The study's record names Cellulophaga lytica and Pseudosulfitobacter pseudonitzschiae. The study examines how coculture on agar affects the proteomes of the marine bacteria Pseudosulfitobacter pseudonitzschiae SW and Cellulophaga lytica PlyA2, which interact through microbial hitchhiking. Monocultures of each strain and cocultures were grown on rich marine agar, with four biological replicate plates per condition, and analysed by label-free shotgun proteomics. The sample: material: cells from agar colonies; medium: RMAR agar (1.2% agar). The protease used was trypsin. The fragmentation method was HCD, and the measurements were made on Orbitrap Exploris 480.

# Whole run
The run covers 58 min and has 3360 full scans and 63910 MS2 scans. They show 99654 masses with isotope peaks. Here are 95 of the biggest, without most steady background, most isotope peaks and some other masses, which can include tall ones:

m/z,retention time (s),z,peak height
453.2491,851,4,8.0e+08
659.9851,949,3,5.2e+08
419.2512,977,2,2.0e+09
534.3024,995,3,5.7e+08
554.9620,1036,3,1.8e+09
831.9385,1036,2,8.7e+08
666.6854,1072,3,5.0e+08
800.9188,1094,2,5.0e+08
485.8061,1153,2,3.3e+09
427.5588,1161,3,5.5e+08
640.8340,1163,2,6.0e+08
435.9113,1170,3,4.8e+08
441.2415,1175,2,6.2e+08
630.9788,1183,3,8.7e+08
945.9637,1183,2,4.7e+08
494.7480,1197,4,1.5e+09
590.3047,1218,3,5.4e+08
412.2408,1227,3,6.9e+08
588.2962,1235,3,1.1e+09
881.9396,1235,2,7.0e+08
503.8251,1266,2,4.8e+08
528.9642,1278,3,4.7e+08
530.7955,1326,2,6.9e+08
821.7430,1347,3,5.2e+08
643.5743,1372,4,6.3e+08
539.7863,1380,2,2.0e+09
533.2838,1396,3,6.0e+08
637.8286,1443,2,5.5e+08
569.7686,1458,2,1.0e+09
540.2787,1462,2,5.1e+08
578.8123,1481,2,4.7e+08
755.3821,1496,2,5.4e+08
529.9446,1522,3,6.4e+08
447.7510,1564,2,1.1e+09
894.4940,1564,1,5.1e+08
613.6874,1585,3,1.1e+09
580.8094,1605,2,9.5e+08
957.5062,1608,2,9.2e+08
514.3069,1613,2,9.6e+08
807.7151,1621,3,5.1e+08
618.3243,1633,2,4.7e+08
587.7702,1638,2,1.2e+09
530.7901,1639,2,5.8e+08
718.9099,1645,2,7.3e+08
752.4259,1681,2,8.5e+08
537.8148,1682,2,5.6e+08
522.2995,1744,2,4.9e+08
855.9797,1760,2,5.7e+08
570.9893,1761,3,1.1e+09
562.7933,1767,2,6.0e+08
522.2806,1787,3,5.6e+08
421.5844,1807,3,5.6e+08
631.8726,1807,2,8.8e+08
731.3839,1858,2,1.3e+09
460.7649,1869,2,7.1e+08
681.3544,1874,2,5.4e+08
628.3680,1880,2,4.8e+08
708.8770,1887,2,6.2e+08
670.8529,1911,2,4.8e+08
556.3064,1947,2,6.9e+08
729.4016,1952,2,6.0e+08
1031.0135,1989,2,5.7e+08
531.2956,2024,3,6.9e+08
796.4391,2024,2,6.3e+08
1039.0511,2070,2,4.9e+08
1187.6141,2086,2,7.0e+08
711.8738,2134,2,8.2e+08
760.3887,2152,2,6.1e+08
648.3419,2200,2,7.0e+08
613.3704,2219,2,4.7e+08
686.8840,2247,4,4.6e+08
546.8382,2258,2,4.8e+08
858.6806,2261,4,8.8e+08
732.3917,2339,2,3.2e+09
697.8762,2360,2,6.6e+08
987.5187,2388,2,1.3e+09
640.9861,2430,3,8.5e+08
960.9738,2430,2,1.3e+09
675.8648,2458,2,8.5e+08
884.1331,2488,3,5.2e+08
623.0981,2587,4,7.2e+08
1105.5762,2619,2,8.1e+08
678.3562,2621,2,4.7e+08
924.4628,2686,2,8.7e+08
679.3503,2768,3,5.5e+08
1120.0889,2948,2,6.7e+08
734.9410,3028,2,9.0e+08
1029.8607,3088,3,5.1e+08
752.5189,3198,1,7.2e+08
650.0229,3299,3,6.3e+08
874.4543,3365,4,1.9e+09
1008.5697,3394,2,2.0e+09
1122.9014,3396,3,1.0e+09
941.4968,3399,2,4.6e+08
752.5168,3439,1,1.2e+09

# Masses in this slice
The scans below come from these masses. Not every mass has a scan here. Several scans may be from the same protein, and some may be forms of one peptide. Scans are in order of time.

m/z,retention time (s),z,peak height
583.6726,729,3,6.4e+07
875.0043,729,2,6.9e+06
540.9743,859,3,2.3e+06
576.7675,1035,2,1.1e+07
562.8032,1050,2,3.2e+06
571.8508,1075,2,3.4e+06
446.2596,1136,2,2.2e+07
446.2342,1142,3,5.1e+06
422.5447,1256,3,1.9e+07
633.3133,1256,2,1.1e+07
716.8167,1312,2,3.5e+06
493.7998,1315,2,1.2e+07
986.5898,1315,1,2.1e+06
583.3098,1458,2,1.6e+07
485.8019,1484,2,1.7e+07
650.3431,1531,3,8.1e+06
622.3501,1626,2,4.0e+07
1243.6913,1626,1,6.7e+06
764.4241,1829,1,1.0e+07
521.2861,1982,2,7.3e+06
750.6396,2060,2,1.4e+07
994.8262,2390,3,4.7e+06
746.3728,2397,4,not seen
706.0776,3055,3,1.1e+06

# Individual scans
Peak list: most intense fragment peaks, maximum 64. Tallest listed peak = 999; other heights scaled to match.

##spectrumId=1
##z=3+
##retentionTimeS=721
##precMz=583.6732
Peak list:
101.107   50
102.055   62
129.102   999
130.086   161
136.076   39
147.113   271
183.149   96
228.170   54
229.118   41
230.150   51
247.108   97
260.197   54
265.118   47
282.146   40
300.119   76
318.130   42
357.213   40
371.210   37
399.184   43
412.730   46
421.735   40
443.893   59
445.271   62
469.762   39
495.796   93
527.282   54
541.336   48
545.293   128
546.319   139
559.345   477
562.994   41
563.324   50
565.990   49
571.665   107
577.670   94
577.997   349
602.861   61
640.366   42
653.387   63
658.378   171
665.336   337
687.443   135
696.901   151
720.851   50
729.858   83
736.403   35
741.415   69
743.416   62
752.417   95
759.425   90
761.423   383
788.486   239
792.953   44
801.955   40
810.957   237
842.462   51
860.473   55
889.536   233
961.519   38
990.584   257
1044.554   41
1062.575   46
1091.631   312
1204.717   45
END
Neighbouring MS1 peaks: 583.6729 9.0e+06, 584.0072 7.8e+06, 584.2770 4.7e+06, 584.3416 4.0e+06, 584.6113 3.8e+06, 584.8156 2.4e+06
Peak identities:
y1-H2O	129.102
y5	559.345
y14^2	761.423
parent-NH3^3	577.997
y10	1091.631
y1	147.113
y9	990.584
y7	788.486
y15^2	810.957
y8	889.536
b6	658.378
y1-NH3	130.086
y13^2	696.901
y10^2	546.319
y6	687.443
b5	545.293
y14-H2O^2	752.417
parent-H2O^3	577.670
y9^2	495.796
b7	759.425
internal EST-H2O	300.119
b7-H2O	741.415
y12^2	653.387
immonium E	102.055
y8^2	445.271
y11^2	602.861
b8	860.473
y2	260.197
b5-H2O	527.282
b2	228.170
b8-H2O	842.462
internal TK	230.150
a1	101.107
y5-H2O	541.336
b10	1062.575
y11	1204.717
b15-H2O^2	792.953
b6-H2O	640.366
internal EST	318.130
b10-H2O	1044.554
internal VE	229.118
b15^2	801.955
b3	357.213
b8-H2O^2	421.735
b9	961.519
b7-H2O^2	371.210
b14-H2O^2	736.403
Sequences that fit:
1. KVESTITTTTKPTTIK: 99%
Source protein: Beta-galactosidase (Celly_0405, F0RIB4)

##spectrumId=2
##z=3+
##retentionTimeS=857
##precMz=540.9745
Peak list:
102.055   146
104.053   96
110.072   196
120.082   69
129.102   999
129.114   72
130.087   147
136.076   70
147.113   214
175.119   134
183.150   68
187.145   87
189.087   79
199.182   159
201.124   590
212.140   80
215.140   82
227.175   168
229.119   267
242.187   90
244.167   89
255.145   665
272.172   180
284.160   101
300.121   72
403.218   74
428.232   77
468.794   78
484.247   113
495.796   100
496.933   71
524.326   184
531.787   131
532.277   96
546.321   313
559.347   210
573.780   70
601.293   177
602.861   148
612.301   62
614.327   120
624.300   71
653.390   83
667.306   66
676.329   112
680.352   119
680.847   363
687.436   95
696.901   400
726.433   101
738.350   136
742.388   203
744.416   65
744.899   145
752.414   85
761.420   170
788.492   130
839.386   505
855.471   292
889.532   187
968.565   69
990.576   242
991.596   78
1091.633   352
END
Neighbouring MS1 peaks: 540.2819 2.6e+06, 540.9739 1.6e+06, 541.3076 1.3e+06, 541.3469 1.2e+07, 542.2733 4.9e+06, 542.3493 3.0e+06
Against scan 1, this peptide measures about 128.10 Da lighter. Recurring here: scan 1's y9, y9^2, y10, y10^2, y11^2, y12^2, y13^2 and y14^2. Moved by the same mass: that scan's b3 to 229.119 (b2 here).
Peak identities:
y1-H2O	129.102
a2	201.124
y13^2	696.901
y10	1091.633
y10^2	546.321
b2	229.119
y9	990.576
y1	147.113
y5	559.347
y8	889.532
y14^2	761.420
y11^2	602.861
y1-NH3	130.087
immonium E	102.055
b10^2	531.787
y7	788.492
y9^2	495.796
y6	687.436
y2-H2O	242.187
y14-H2O^2	752.414
y12^2	653.390
internal STIT	403.218
Sequences that fit:
1. VESTITTTTKPTTIK: 99%
Source protein: Beta-galactosidase (Celly_0405, F0RIB4)

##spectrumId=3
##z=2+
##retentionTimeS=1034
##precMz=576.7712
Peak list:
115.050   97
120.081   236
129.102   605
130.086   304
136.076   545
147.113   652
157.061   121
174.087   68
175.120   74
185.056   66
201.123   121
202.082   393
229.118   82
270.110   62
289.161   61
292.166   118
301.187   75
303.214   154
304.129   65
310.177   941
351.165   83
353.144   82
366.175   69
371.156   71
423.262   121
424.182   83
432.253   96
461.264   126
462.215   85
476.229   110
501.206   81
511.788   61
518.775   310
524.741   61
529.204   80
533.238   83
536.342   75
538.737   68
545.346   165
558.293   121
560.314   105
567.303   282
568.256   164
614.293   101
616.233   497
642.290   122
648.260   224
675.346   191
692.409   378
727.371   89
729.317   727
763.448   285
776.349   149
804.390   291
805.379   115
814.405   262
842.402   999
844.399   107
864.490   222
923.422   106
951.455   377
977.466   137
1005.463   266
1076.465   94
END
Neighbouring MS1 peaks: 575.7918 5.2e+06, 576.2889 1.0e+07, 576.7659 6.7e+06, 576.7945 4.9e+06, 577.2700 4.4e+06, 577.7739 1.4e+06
Peak identities:
y2	310.177
y1	147.113
y1-H2O	129.102
immonium Y	136.076
b2	202.082
y7	951.455
y1-NH3	130.086
y6	804.390
immonium F	120.081
y5	675.346
parent-NH3^2	568.256
y3	423.262
y2-H2O	292.166
y7^2	476.229
y4	560.314
internal FEDH	529.204
internal DHI	366.175
a2	174.087
b2-NH3	185.056
y8-NH3^2	524.741
Sequences that fit:
1. SNFEDHIYK: 99%
Source protein: Beta-galactosidase (Celly_0405, F0RIB4)

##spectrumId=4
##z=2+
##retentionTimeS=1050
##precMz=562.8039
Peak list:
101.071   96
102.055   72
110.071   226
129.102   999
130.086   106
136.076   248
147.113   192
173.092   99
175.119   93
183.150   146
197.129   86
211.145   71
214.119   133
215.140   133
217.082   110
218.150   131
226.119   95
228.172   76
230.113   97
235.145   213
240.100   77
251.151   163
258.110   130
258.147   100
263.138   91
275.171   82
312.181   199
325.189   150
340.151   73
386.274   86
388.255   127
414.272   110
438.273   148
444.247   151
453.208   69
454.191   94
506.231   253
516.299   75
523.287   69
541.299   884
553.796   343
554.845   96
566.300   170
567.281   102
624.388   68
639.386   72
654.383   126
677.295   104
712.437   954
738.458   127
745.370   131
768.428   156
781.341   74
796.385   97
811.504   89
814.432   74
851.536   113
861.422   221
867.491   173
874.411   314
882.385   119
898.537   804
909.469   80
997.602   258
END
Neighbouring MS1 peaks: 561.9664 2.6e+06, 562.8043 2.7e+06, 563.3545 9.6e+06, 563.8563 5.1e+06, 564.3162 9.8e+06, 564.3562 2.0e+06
Peak identities:
y1-H2O	129.102
y5	541.299
parent-H2O^2	553.796
y1	147.113
y8	867.491
b5-H2O	566.300
y7	768.428
y4	444.247
internal NLP	325.189
y2	218.150
b2	258.110
y6	654.383
y1-NH3	130.086
b5-NH3	567.281
a2	230.113
a1	101.071
b4-NH3	454.191
b2-H2O	240.100
b3-NH3	340.151
immonium E	102.055
y5-H2O	523.287
b4-H2O	453.208
Sequences that fit:
1. QEVNLPPEAK: 99%
Source protein: Protein BatD (Celly_1141, F0RFM1)
Another precursor seems to contribute: KVSVPQVIQK [z=2] - b2 228.172, y2 275.171, y3 388.255, b4 414.272, b6 639.386, y6 712.437, y7 811.504, b8 851.536, y8 898.537, y9 997.602

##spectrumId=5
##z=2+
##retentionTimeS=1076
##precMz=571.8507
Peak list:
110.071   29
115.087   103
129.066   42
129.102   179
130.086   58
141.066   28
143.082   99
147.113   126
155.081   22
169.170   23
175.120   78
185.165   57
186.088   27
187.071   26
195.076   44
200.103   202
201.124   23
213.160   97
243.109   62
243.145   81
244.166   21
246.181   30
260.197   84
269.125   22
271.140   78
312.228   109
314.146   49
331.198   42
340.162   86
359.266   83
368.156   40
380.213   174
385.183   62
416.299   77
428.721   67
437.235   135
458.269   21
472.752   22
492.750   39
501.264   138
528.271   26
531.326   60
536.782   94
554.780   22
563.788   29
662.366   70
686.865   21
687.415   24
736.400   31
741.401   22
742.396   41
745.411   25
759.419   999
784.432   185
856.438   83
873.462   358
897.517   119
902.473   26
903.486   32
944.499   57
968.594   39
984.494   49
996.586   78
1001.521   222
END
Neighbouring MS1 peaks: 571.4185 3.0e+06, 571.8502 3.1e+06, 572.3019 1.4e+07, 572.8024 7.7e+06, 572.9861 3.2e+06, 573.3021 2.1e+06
Peak identities:
b7	784.432
y1-H2O	129.102
y1	147.113
b8	897.517
y3	359.266
b9	996.586
y1-NH3	130.086
a9	968.594
y2	246.181
Sequences that fit:
1. RVLQTADLVK: 45%
Source protein: Protein BatD (Celly_1141, F0RFM1), if the peptide is right

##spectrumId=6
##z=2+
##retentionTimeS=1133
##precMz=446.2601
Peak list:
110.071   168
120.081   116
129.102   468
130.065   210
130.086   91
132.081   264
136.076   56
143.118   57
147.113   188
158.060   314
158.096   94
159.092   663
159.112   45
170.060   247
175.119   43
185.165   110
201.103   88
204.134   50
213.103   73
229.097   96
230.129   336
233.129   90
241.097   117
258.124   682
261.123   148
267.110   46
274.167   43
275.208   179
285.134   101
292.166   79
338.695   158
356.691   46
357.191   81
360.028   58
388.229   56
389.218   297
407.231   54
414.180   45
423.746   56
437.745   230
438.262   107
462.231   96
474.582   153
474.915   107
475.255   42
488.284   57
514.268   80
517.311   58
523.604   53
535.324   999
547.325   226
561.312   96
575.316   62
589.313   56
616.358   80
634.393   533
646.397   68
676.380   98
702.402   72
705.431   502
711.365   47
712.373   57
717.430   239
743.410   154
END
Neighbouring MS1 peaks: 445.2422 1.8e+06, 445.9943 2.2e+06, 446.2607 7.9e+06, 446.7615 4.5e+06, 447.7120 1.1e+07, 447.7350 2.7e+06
Peak identities:
y4	535.324
b2	258.124
immonium W	159.092
y5	634.393
y6	705.431
y1-H2O	129.102
a2	230.129
internal PYK	389.218
parent-NH3^2	437.745
y1	147.113
y2	275.208
internal PY	261.123
y1-NH3	130.086
internal PY-CO	233.129
b3	357.191
internal YK	292.166
y4-H2O	517.311
internal VPYK	488.284
immonium Y	136.076
Sequences that fit:
1. WAVPYKK: 99%
Source protein: Beta-galactosidase (Celly_0405, F0RIB4)

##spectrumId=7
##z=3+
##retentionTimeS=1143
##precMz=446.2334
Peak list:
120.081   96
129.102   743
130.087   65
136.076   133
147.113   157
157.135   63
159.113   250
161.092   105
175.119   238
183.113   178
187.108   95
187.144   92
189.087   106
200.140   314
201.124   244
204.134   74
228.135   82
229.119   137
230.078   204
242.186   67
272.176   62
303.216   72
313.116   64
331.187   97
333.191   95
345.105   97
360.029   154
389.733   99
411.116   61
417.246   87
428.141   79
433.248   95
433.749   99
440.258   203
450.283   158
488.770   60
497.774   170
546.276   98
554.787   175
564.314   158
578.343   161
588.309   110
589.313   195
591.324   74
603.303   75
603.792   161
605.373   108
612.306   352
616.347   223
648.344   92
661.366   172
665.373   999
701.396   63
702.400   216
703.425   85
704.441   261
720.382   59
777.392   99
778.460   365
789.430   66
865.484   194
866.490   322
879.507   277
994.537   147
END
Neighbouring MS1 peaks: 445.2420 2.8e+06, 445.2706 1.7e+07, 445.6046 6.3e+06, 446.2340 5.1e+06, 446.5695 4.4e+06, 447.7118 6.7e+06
Peak identities:
y5	665.373
y6	778.460
y10^2	612.306
y7	879.507
a2	201.124
y1	175.119
internal DN	230.078
y7^2	440.258
y9^2	554.787
y8^2	497.774
y4	578.343
y10-NH3^2	603.792
y3	450.283
y8	994.537
b2	229.119
y6^2	389.733
y9-NH3^2	546.276
internal DND	345.105
immonium F	120.081
y5^2	333.191
y5-NH3	648.344
y10-H2O^2	603.303
y2	303.216
y8-H2O^2	488.770
Sequences that fit:
1. LDNDTISQFKR: 99%
Source protein: Protein BatD (Celly_1141, F0RFM1)

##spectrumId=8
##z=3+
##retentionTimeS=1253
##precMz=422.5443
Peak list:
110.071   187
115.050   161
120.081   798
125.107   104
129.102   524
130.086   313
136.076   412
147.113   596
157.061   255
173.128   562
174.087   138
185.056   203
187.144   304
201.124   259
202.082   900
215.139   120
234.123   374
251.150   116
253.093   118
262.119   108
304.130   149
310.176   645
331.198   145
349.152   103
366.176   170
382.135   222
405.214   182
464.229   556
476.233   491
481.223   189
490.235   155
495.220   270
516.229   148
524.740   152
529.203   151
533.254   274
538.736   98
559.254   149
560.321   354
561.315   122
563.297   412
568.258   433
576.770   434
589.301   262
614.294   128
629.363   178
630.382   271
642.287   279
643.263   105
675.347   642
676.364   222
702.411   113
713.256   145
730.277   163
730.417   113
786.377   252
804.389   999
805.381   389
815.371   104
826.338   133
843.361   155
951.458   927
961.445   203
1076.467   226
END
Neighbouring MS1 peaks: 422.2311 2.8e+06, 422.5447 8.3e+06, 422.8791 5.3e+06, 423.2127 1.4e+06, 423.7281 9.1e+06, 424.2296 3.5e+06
Compared with scan 3, this peptide measures about 113.08 Da heavier. The peaks in common include scan 3's y1, y2, y4, y5, y6, y7 and y7^2.
Peak identities:
y6	804.389
y7	951.458
internal SN	202.082
immonium F	120.081
y2	310.176
y5	675.347
y1	147.113
a2	173.128
y1-H2O	129.102
y7^2	476.233
y9^2	576.770
y9-NH3^2	568.258
immonium Y	136.076
internal NF-CO	234.123
y4	560.321
y1-NH3	130.086
y8^2	533.254
internal EDHI	495.220
b2	201.124
y6-H2O	786.377
internal EDH	382.135
immonium H	110.071
internal DHI	366.176
b7	843.361
y8-NH3^2	524.740
internal FEDH	529.203
internal SN-CO	174.087
b7-NH3	826.338
internal DH	253.093
internal HI	251.150
internal NF	262.119
a7	815.371
internal SNF	349.152
Sequences that fit:
1. LSNFEDHIYK: 99%
Source protein: Beta-galactosidase (Celly_0405, F0RIB4)
Another precursor seems to contribute: M(+15.99)KDVVIVSMAR [z=3] - y4 464.229, b4 490.235, y5 563.297, b5 589.301

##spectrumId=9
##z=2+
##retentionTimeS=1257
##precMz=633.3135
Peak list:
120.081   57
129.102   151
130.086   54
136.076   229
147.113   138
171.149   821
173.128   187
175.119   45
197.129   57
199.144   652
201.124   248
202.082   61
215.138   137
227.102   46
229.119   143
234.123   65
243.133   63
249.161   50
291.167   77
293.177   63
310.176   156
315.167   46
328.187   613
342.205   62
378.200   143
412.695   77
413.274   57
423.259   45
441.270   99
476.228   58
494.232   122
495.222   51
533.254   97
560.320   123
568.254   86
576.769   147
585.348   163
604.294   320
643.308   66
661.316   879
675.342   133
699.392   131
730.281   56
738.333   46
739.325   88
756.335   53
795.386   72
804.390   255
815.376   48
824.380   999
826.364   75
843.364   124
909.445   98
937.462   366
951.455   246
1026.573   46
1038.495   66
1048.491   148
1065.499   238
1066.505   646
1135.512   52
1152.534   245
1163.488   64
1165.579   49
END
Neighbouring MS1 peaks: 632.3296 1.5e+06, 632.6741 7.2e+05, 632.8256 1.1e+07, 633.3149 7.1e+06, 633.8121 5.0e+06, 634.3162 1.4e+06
The same neutral mass as scan 8, in a different charge state and at about the same time. Recurring here: scan 8's y2, y4, y5, y6, y7, y7^2, y8^2 and y9^2.
Peak identities:
y6	804.390
b2	201.124
y7	951.455
y9	1152.534
y8	1065.499
immonium Y	136.076
a2	173.128
y2	310.176
y1-H2O	129.102
y9^2	576.769
y1	147.113
y5	675.342
b7	843.364
y4	560.320
y8^2	533.254
y9-NH3^2	568.254
y7^2	476.228
immonium F	120.081
y1-NH3	130.086
y9-NH3	1135.512
internal EDHI	495.222
b3	315.167
y3	423.259
Sequences that fit:
1. LSNFEDHIYK: 99%
Source protein: Beta-galactosidase (Celly_0405, F0RIB4)
Another precursor seems to contribute: VVEIYGPESSGK [z=2] - b2 199.144, y3 291.167, b3 328.187, y4 378.200, b4 441.270, y6 604.294, y7 661.316, y8 824.380, y9 937.462, y10 1066.505, y11 1165.579

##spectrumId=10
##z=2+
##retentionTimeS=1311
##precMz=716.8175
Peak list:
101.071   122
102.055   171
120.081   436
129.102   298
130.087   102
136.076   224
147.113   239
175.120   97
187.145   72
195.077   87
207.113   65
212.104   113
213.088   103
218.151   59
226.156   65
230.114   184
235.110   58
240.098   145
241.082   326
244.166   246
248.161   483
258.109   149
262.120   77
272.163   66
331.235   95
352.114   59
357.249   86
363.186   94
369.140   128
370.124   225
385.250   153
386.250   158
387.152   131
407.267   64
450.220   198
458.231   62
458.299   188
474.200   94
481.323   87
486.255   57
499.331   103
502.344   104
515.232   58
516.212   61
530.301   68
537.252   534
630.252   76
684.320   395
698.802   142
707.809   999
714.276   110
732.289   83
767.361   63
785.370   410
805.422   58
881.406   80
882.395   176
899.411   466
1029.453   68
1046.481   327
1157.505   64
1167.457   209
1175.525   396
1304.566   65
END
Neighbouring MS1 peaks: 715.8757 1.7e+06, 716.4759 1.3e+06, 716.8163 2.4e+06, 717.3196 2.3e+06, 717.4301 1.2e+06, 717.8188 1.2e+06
Peak identities:
parent-H2O^2	707.809
y5	537.252
y2	248.161
y8	899.411
immonium F	120.081
y7	785.370
y10	1175.525
y6	684.320
y9	1046.481
b2-NH3	241.082
y1-H2O	129.102
y1	147.113
b3-NH3	370.124
b10-H2O	1167.457
y4	450.220
a2	230.114
immonium E	102.055
b2	258.109
b2-H2O	240.098
b3	387.152
b3-H2O	369.140
a1	101.071
y1-NH3	130.087
y3	363.186
b6-NH3	732.289
y8-H2O	881.406
internal FN	262.120
b5-H2O	630.252
y9-NH3	1029.453
internal FS-CO	207.113
y11	1304.566
y10-H2O	1157.505
y7-H2O	767.361
b4-H2O	516.212
y9-NH3^2	515.232
internal FS	235.110
Sequences that fit:
1. QEEFNTFSSDTK: 99%
Source protein: Protein BatD (Celly_1141, F0RFM1)

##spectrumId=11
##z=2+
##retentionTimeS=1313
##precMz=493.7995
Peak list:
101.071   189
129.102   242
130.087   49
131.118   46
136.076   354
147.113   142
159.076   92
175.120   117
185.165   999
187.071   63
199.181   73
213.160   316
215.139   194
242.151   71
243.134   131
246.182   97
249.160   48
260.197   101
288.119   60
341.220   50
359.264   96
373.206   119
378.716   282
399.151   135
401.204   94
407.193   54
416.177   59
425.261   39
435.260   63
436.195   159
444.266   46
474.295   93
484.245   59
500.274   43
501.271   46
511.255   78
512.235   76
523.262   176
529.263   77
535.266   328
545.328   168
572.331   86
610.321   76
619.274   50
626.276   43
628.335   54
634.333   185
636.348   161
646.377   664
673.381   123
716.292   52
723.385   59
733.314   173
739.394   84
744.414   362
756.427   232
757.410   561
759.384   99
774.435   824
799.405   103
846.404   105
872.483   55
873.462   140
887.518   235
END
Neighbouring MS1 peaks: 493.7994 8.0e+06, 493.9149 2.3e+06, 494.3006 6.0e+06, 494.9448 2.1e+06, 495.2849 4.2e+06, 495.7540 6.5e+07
Peak identities:
a2	185.165
y7	774.435
y6	646.377
y7-NH3	757.410
b2	213.160
y7-H2O^2	378.716
y1-H2O	129.102
y8	887.518
y7-H2O	756.427
immonium Q	101.071
y5	545.328
y1	147.113
y2	246.182
y3	359.264
internal TADL	401.204
y4	474.295
internal AD-CO	159.076
b6-H2O	610.321
internal LQ	242.151
y8-H2O^2	435.260
internal AD	187.071
internal TAD	288.119
internal QTAD	416.177
b6	628.335
b3	341.220
y1-NH3	130.087
y8^2	444.266
Sequences that fit:
1. VLQTADLVK: 99%
Source protein: Protein BatD (Celly_1141, F0RFM1)
Another precursor seems to contribute: LEATFLHR [z=2] - y1 175.120, b2 243.134, y3 425.261, y4 572.331, y5 673.381, y6 744.414, y7 873.462

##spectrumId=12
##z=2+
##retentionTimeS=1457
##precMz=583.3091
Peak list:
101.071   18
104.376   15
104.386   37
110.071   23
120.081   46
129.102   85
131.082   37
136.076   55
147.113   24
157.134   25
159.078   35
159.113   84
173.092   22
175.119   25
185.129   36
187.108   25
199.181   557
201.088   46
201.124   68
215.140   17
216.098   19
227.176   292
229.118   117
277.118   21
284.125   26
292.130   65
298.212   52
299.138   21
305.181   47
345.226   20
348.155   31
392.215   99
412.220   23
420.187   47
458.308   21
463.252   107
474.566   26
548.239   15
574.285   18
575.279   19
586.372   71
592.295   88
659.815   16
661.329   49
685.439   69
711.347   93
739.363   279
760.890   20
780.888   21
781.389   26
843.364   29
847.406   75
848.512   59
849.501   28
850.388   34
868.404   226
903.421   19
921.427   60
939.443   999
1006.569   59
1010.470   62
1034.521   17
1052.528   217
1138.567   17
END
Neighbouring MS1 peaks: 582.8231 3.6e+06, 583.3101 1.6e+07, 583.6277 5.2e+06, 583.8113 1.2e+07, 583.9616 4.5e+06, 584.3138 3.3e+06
Peak identities:
y9	939.443
a2	199.181
b2	227.176
y7	739.363
y8	868.404
y10	1052.528
y5	463.252
y4	392.215
y6	592.295
y1-H2O	129.102
y9-H2O	921.427
b3	298.212
y3	305.181
internal AE	201.088
immonium F	120.081
internal AS-CO	131.082
internal LA	185.129
internal AS	159.078
y8-H2O	850.388
internal AEF	348.155
internal LA-CO	157.134
y1	147.113
internal AE-CO	173.092
internal EF	277.118
internal ASG	216.098
y6-H2O	574.285
y10-H2O	1034.521
Sequences that fit:
1. ILAEFEASGTK: 99%
Source protein: Protein BatD (Celly_1141, F0RFM1)
Another precursor seems to contribute: VEVPADKYWGAQTER [z=3] - y1 175.119, b2 229.118, y6 661.329, y7 847.406, y8 1010.470, y9 1138.567

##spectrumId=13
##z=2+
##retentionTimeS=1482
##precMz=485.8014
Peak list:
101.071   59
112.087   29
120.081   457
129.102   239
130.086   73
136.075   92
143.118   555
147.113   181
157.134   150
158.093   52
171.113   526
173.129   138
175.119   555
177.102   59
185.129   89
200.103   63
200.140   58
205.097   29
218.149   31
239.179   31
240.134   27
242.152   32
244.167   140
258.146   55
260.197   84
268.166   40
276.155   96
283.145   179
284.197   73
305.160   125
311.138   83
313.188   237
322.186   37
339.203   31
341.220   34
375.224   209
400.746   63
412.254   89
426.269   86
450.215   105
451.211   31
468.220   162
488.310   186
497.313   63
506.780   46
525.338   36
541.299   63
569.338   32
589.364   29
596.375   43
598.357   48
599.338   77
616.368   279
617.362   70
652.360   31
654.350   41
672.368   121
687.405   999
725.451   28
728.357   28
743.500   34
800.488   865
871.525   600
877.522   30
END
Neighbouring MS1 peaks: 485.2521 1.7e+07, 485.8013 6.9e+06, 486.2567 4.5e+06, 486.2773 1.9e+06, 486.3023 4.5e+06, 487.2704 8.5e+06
Peak identities:
y6	687.405
y7	800.488
y8	871.525
a2	143.118
b2	171.113
y5	616.368
y1-H2O	129.102
internal IAQ	313.188
y3	375.224
y4	488.310
y1	147.113
internal AI-CO	157.134
y2	276.155
internal AI	185.129
internal AQIV	412.254
internal IAQI	426.269
y5-NH3	599.338
b3	284.197
y1-NH3	130.086
y7^2	400.746
internal AQ	200.103
immonium Q	101.071
y2-H2O	258.146
y5-H2O	598.357
b6	596.375
internal QIV	341.220
internal QI	242.152
Sequences that fit:
1. VAIAQIVEK: 99%
Source protein: Protein BatD (Celly_1141, F0RFM1)

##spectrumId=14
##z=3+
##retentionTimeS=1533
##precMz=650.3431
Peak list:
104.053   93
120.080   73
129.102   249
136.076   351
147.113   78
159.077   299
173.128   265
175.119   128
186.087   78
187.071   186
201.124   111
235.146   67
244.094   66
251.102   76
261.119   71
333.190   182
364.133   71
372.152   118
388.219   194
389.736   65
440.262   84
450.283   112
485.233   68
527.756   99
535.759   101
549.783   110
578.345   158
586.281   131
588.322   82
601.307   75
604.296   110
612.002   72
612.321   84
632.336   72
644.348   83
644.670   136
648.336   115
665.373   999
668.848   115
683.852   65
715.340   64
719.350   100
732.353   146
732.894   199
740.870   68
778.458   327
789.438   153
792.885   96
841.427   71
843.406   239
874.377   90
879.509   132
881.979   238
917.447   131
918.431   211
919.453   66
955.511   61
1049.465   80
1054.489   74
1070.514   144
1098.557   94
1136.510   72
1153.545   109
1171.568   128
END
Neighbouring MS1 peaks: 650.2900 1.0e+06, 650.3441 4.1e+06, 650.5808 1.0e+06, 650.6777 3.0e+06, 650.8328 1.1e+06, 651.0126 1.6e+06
Compared with scan 7, this peptide measures about 612.33 Da heavier. Shared peaks include scan 7's y3, y4, y5, y5^2, y6, y6^2, y7 and y7^2.
Peak identities:
y5	665.373
y6	778.458
a2	159.077
internal IS-CO	173.128
y15^2	881.979
y12^2	732.894
b2	187.071
y5^2	333.190
y4	578.345
y13^2	789.438
b10	1070.514
parent-NH3^3	644.670
y7	879.509
b11^2	586.281
b11	1171.568
y1	175.119
b4	372.152
y11^2	668.848
y3	450.283
internal IS	201.124
b11-H2O	1153.545
b10^2	535.759
y7^2	440.262
y15^3	588.322
internal GQ	186.087
immonium F	120.080
y16^3	612.002
b5	485.233
b3	244.094
y6^2	389.736
Sequences that fit:
1. DAGQLKLDNDTISQFKR: 99%
Source protein: Protein BatD (Celly_1141, F0RFM1)
Another precursor seems to contribute: YSMWQTDPSGK [z=2] - y1 147.113, b2 251.102, y4 388.219, y6 604.296, y7 732.353, y8 918.431, y10 1136.510

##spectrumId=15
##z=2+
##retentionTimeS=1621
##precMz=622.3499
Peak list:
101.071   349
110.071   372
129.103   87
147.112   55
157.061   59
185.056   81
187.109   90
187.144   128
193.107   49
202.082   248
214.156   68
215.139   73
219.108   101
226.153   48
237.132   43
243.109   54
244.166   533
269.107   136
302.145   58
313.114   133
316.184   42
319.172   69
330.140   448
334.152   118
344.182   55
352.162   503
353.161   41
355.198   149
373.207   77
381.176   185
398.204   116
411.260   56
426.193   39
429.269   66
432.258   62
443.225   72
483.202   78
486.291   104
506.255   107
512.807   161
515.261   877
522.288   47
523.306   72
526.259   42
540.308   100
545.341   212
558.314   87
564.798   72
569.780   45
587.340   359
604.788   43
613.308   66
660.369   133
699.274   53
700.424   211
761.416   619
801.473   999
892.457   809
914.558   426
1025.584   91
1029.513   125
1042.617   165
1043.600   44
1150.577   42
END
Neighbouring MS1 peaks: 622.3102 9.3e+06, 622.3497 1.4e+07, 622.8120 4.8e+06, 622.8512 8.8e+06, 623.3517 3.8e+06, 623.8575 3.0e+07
Peak identities:
y7	801.473
y2	244.166
b3	330.140
y8	914.558
y5	587.340
immonium Q	101.071
b2	202.082
y6	700.424
y9	1042.617
y9-H2O^2	512.807
y3-H2O	355.198
b3-NH3	313.114
internal IT-CO	187.144
y4	486.291
y9-NH3	1025.584
y1-H2O	129.103
b2-NH3	185.056
y3	373.207
internal IT	215.139
b4	443.225
internal ITIT	429.269
a3	302.145
y1	147.112
internal TLE	344.182
internal NQ	243.109
y2-H2O	226.153
b5-H2O	526.259
internal TIT	316.184
Sequences that fit:
1. SNQITITLEPK: 99%
Source protein: Beta-galactosidase (Celly_0405, F0RIB4)
Another precursor seems to contribute: DVHMTDLISGR [z=2] - y3 319.172, b3 352.162, y4 432.258, b4 483.202, y5 545.341, y6 660.369, b6 699.274, y7 761.416, y8 892.457, y9 1029.513

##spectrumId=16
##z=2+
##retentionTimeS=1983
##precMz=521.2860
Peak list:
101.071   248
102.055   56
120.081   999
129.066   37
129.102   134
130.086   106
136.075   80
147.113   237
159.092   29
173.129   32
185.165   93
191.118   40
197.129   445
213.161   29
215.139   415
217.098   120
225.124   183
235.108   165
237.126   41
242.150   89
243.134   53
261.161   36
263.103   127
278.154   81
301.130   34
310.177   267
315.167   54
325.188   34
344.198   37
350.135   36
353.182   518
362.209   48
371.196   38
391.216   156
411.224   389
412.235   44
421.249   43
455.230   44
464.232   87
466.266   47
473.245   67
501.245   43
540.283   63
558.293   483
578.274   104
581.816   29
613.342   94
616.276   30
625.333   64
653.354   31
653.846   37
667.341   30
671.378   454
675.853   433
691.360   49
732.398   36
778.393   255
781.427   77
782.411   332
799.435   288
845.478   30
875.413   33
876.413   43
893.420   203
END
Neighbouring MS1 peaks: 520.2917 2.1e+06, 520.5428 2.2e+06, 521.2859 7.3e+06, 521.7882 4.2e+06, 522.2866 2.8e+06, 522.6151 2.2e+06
Peak identities:
immonium F	120.081
b3-H2O	353.182
y4	558.293
y5	671.378
a2	215.139
y3	411.224
y6-NH3	782.411
y6	799.435
y2	310.177
immonium Q	101.071
y1	147.113
b2-H2O	225.124
y6-H2O^2	391.216
y1-H2O	129.102
y1-NH3	130.086
internal LQ	242.150
immonium Y	136.075
y6-H2O	781.427
y4-H2O	540.283
a1	102.055
b2	243.134
internal LFT	362.209
b4-H2O	466.266
b3	371.196
internal LFT-H2O	344.198
internal LF	261.161
b6	732.398
Sequences that fit:
1. ELQLFTYK: 99%
Source protein: Protein BatD (Celly_1141, F0RFM1)

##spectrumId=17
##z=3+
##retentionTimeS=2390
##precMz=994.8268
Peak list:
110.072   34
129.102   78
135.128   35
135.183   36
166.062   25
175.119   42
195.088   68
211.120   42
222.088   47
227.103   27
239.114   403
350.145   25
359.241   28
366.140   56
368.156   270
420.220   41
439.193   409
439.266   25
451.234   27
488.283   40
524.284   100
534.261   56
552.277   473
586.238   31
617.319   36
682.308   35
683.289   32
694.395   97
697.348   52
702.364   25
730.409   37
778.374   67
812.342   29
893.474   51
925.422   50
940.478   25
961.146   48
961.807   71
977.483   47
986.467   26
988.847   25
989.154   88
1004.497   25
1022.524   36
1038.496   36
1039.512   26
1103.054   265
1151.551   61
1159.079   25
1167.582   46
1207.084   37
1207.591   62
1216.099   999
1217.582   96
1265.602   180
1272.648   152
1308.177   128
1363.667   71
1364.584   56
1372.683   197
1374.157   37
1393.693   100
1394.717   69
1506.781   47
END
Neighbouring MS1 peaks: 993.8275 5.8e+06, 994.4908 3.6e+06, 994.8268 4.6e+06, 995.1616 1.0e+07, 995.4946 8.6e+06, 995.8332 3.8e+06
Peak identities:
y20^2	1216.099
b5	552.277
b4	439.193
b2	239.114
b3	368.156
y18^2	1103.054
y23^2	1372.683
y10	1265.602
y21^2	1272.648
y11	1393.693
a5	524.284
parent-NH3^3	989.154
y23-H2O^2	1363.667
b7	778.374
y20-NH3^2	1207.591
y9	1151.551
b5-H2O	534.261
y11^2	697.348
y7	893.474
y24^3	961.146
y12	1506.781
y19^2	1167.582
y1	175.119
a2	211.120
y4	488.283
y20-H2O^2	1207.084
y6	730.409
y5	617.319
y8	1022.524
b12^2	682.308
immonium H	110.072
internal PEPTEE	683.289
internal PTEEE	586.238
y3	359.241
internal PE	227.103
internal HEAL	451.234
b3-H2O	350.145
y8-H2O	1004.497
Sequences that fit:
1. THEALPEPTEEELLKNEEYLEELAR: 99%
Source protein: Protein BatD (Celly_1141, F0RFM1)

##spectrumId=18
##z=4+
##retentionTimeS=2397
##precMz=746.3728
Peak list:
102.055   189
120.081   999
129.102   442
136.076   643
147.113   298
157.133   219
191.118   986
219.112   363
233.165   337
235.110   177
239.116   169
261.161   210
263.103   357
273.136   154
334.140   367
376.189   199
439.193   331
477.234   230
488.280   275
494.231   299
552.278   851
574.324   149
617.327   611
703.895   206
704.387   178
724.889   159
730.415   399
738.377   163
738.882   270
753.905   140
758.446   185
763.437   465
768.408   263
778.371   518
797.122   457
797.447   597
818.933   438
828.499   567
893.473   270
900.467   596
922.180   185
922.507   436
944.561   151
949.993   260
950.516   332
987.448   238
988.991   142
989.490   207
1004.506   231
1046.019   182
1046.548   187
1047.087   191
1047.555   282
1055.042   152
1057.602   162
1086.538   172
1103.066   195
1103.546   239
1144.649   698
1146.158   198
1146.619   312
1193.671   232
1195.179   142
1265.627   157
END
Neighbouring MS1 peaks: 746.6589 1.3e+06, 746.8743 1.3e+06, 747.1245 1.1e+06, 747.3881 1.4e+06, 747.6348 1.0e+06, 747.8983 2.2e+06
The same neutral mass as scan 17, at another charge and at about the same time. The peaks in common include that scan's b4, b5, b7, y4, y5, y6, y7 and y18^2.
Peak identities:
b5	552.278
immonium Y	136.076
y5	617.327
b7	778.371
y6	730.415
b4	439.193
y4	488.280
y7	893.473
y8-H2O	1004.506
y18^2	1103.066
immonium E	102.055
y17-NH3^2	1046.019
b2	239.116
y12^2	753.905
Sequences that fit:
1. THEALPEPTEEELLKNEEYLEELAR: 90%
Source protein: Protein BatD (Celly_1141, F0RFM1)

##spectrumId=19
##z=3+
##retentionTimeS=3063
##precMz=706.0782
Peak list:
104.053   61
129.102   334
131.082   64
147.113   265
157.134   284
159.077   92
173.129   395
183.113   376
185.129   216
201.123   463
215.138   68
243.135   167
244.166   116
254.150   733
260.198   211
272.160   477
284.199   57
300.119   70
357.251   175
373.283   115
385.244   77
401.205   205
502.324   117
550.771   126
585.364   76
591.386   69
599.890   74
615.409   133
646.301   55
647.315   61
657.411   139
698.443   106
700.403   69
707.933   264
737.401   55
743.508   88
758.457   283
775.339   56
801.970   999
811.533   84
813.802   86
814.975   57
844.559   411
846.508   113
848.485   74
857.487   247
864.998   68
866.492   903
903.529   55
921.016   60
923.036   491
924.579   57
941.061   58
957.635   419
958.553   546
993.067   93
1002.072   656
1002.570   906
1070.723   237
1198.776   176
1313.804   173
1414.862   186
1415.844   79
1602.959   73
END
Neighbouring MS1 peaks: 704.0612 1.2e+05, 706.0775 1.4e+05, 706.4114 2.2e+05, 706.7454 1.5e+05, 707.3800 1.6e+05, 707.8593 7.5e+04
Peak identities:
y14^2	801.970
y18^2 M+1	1002.570
y15^2	866.492
b3-H2O	254.150
y18^2	1002.072
y17^2	958.553
y16^2	923.036
b3	272.160
b2	201.123
y8	957.635
y7	844.559
a2	173.129
b2-H2O	183.113
y1-H2O	129.102
internal AL-CO	157.134
y13^2	758.457
y1	147.113
y12^2	707.933
y15-H2O^2	857.487
y9	1070.723
internal AL	185.129
y2	260.198
internal SALE	401.205
y12	1414.862
y10	1198.776
a4	357.251
y11	1313.804
internal LE	243.135
y11^2	657.411
y5	615.409
y4	502.324
a3	244.166
y3	373.283
y18-H2O^2	993.067
internal SA	159.077
y6	743.508
b4	385.244
y10^2	599.890
y14	1602.959
parent-NH3^3	700.403
y10-NH3^2	591.386
internal IT	215.138
internal SA-CO	131.082
Sequences that fit:
1. ISALESTTDQLITKLELLK: 99%
Source protein: Protein BatD (Celly_1141, F0RFM1)

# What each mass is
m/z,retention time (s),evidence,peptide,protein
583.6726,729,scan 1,KVESTITTTTKPTTIK,Beta-galactosidase (F0RIB4)
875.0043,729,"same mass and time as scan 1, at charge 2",KVESTITTTTKPTTIK,Beta-galactosidase (F0RIB4)
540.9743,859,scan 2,VESTITTTTKPTTIK,Beta-galactosidase (F0RIB4)
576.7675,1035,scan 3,SNFEDHIYK,Beta-galactosidase (F0RIB4)
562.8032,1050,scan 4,QEVNLPPEAK,Protein BatD (F0RFM1)
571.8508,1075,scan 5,RVLQTADLVK (only a guess),"Protein BatD (F0RFM1), if the peptide is right"
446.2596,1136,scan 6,WAVPYKK,Beta-galactosidase (F0RIB4)
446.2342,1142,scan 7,LDNDTISQFKR,Protein BatD (F0RFM1)
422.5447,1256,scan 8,LSNFEDHIYK,Beta-galactosidase (F0RIB4)
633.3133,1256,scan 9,LSNFEDHIYK,Beta-galactosidase (F0RIB4)
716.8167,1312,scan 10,QEEFNTFSSDTK,Protein BatD (F0RFM1)
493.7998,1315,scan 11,VLQTADLVK,Protein BatD (F0RFM1)
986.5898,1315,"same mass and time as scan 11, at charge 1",VLQTADLVK,Protein BatD (F0RFM1)
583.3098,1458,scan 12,ILAEFEASGTK,Protein BatD (F0RFM1)
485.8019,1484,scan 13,VAIAQIVEK,Protein BatD (F0RFM1)
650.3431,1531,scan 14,DAGQLKLDNDTISQFKR,Protein BatD (F0RFM1)
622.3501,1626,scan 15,SNQITITLEPK,Beta-galactosidase (F0RIB4)
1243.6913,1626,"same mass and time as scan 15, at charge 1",SNQITITLEPK,Beta-galactosidase (F0RIB4)
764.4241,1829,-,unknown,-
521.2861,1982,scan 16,ELQLFTYK,Protein BatD (F0RFM1)
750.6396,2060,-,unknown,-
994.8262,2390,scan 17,THEALPEPTEEELLKNEEYLEELAR,Protein BatD (F0RFM1)
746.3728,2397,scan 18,THEALPEPTEEELLKNEEYLEELAR,Protein BatD (F0RFM1)
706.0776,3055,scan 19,ISALESTTDQLITKLELLK,Protein BatD (F0RFM1)

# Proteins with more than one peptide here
- Scans 1, 2, 3, 6, 8, 9 and 15: 6 peptides of Beta-galactosidase (Celly_0405, F0RIB4). These scans cover residues 689-705, 718-733 and 831-841 of its 843 residues.
- Scans 4, 7, 10, 11, 12, 13, 14, 16, 17, 18 and 19: 10 peptides of Protein BatD (Celly_1141, F0RFM1). These scans cover residues 246-290, 306-339, 411-420, 425-432, 463-473 and 479-490 of its 557 residues. Scan 5 may belong here too.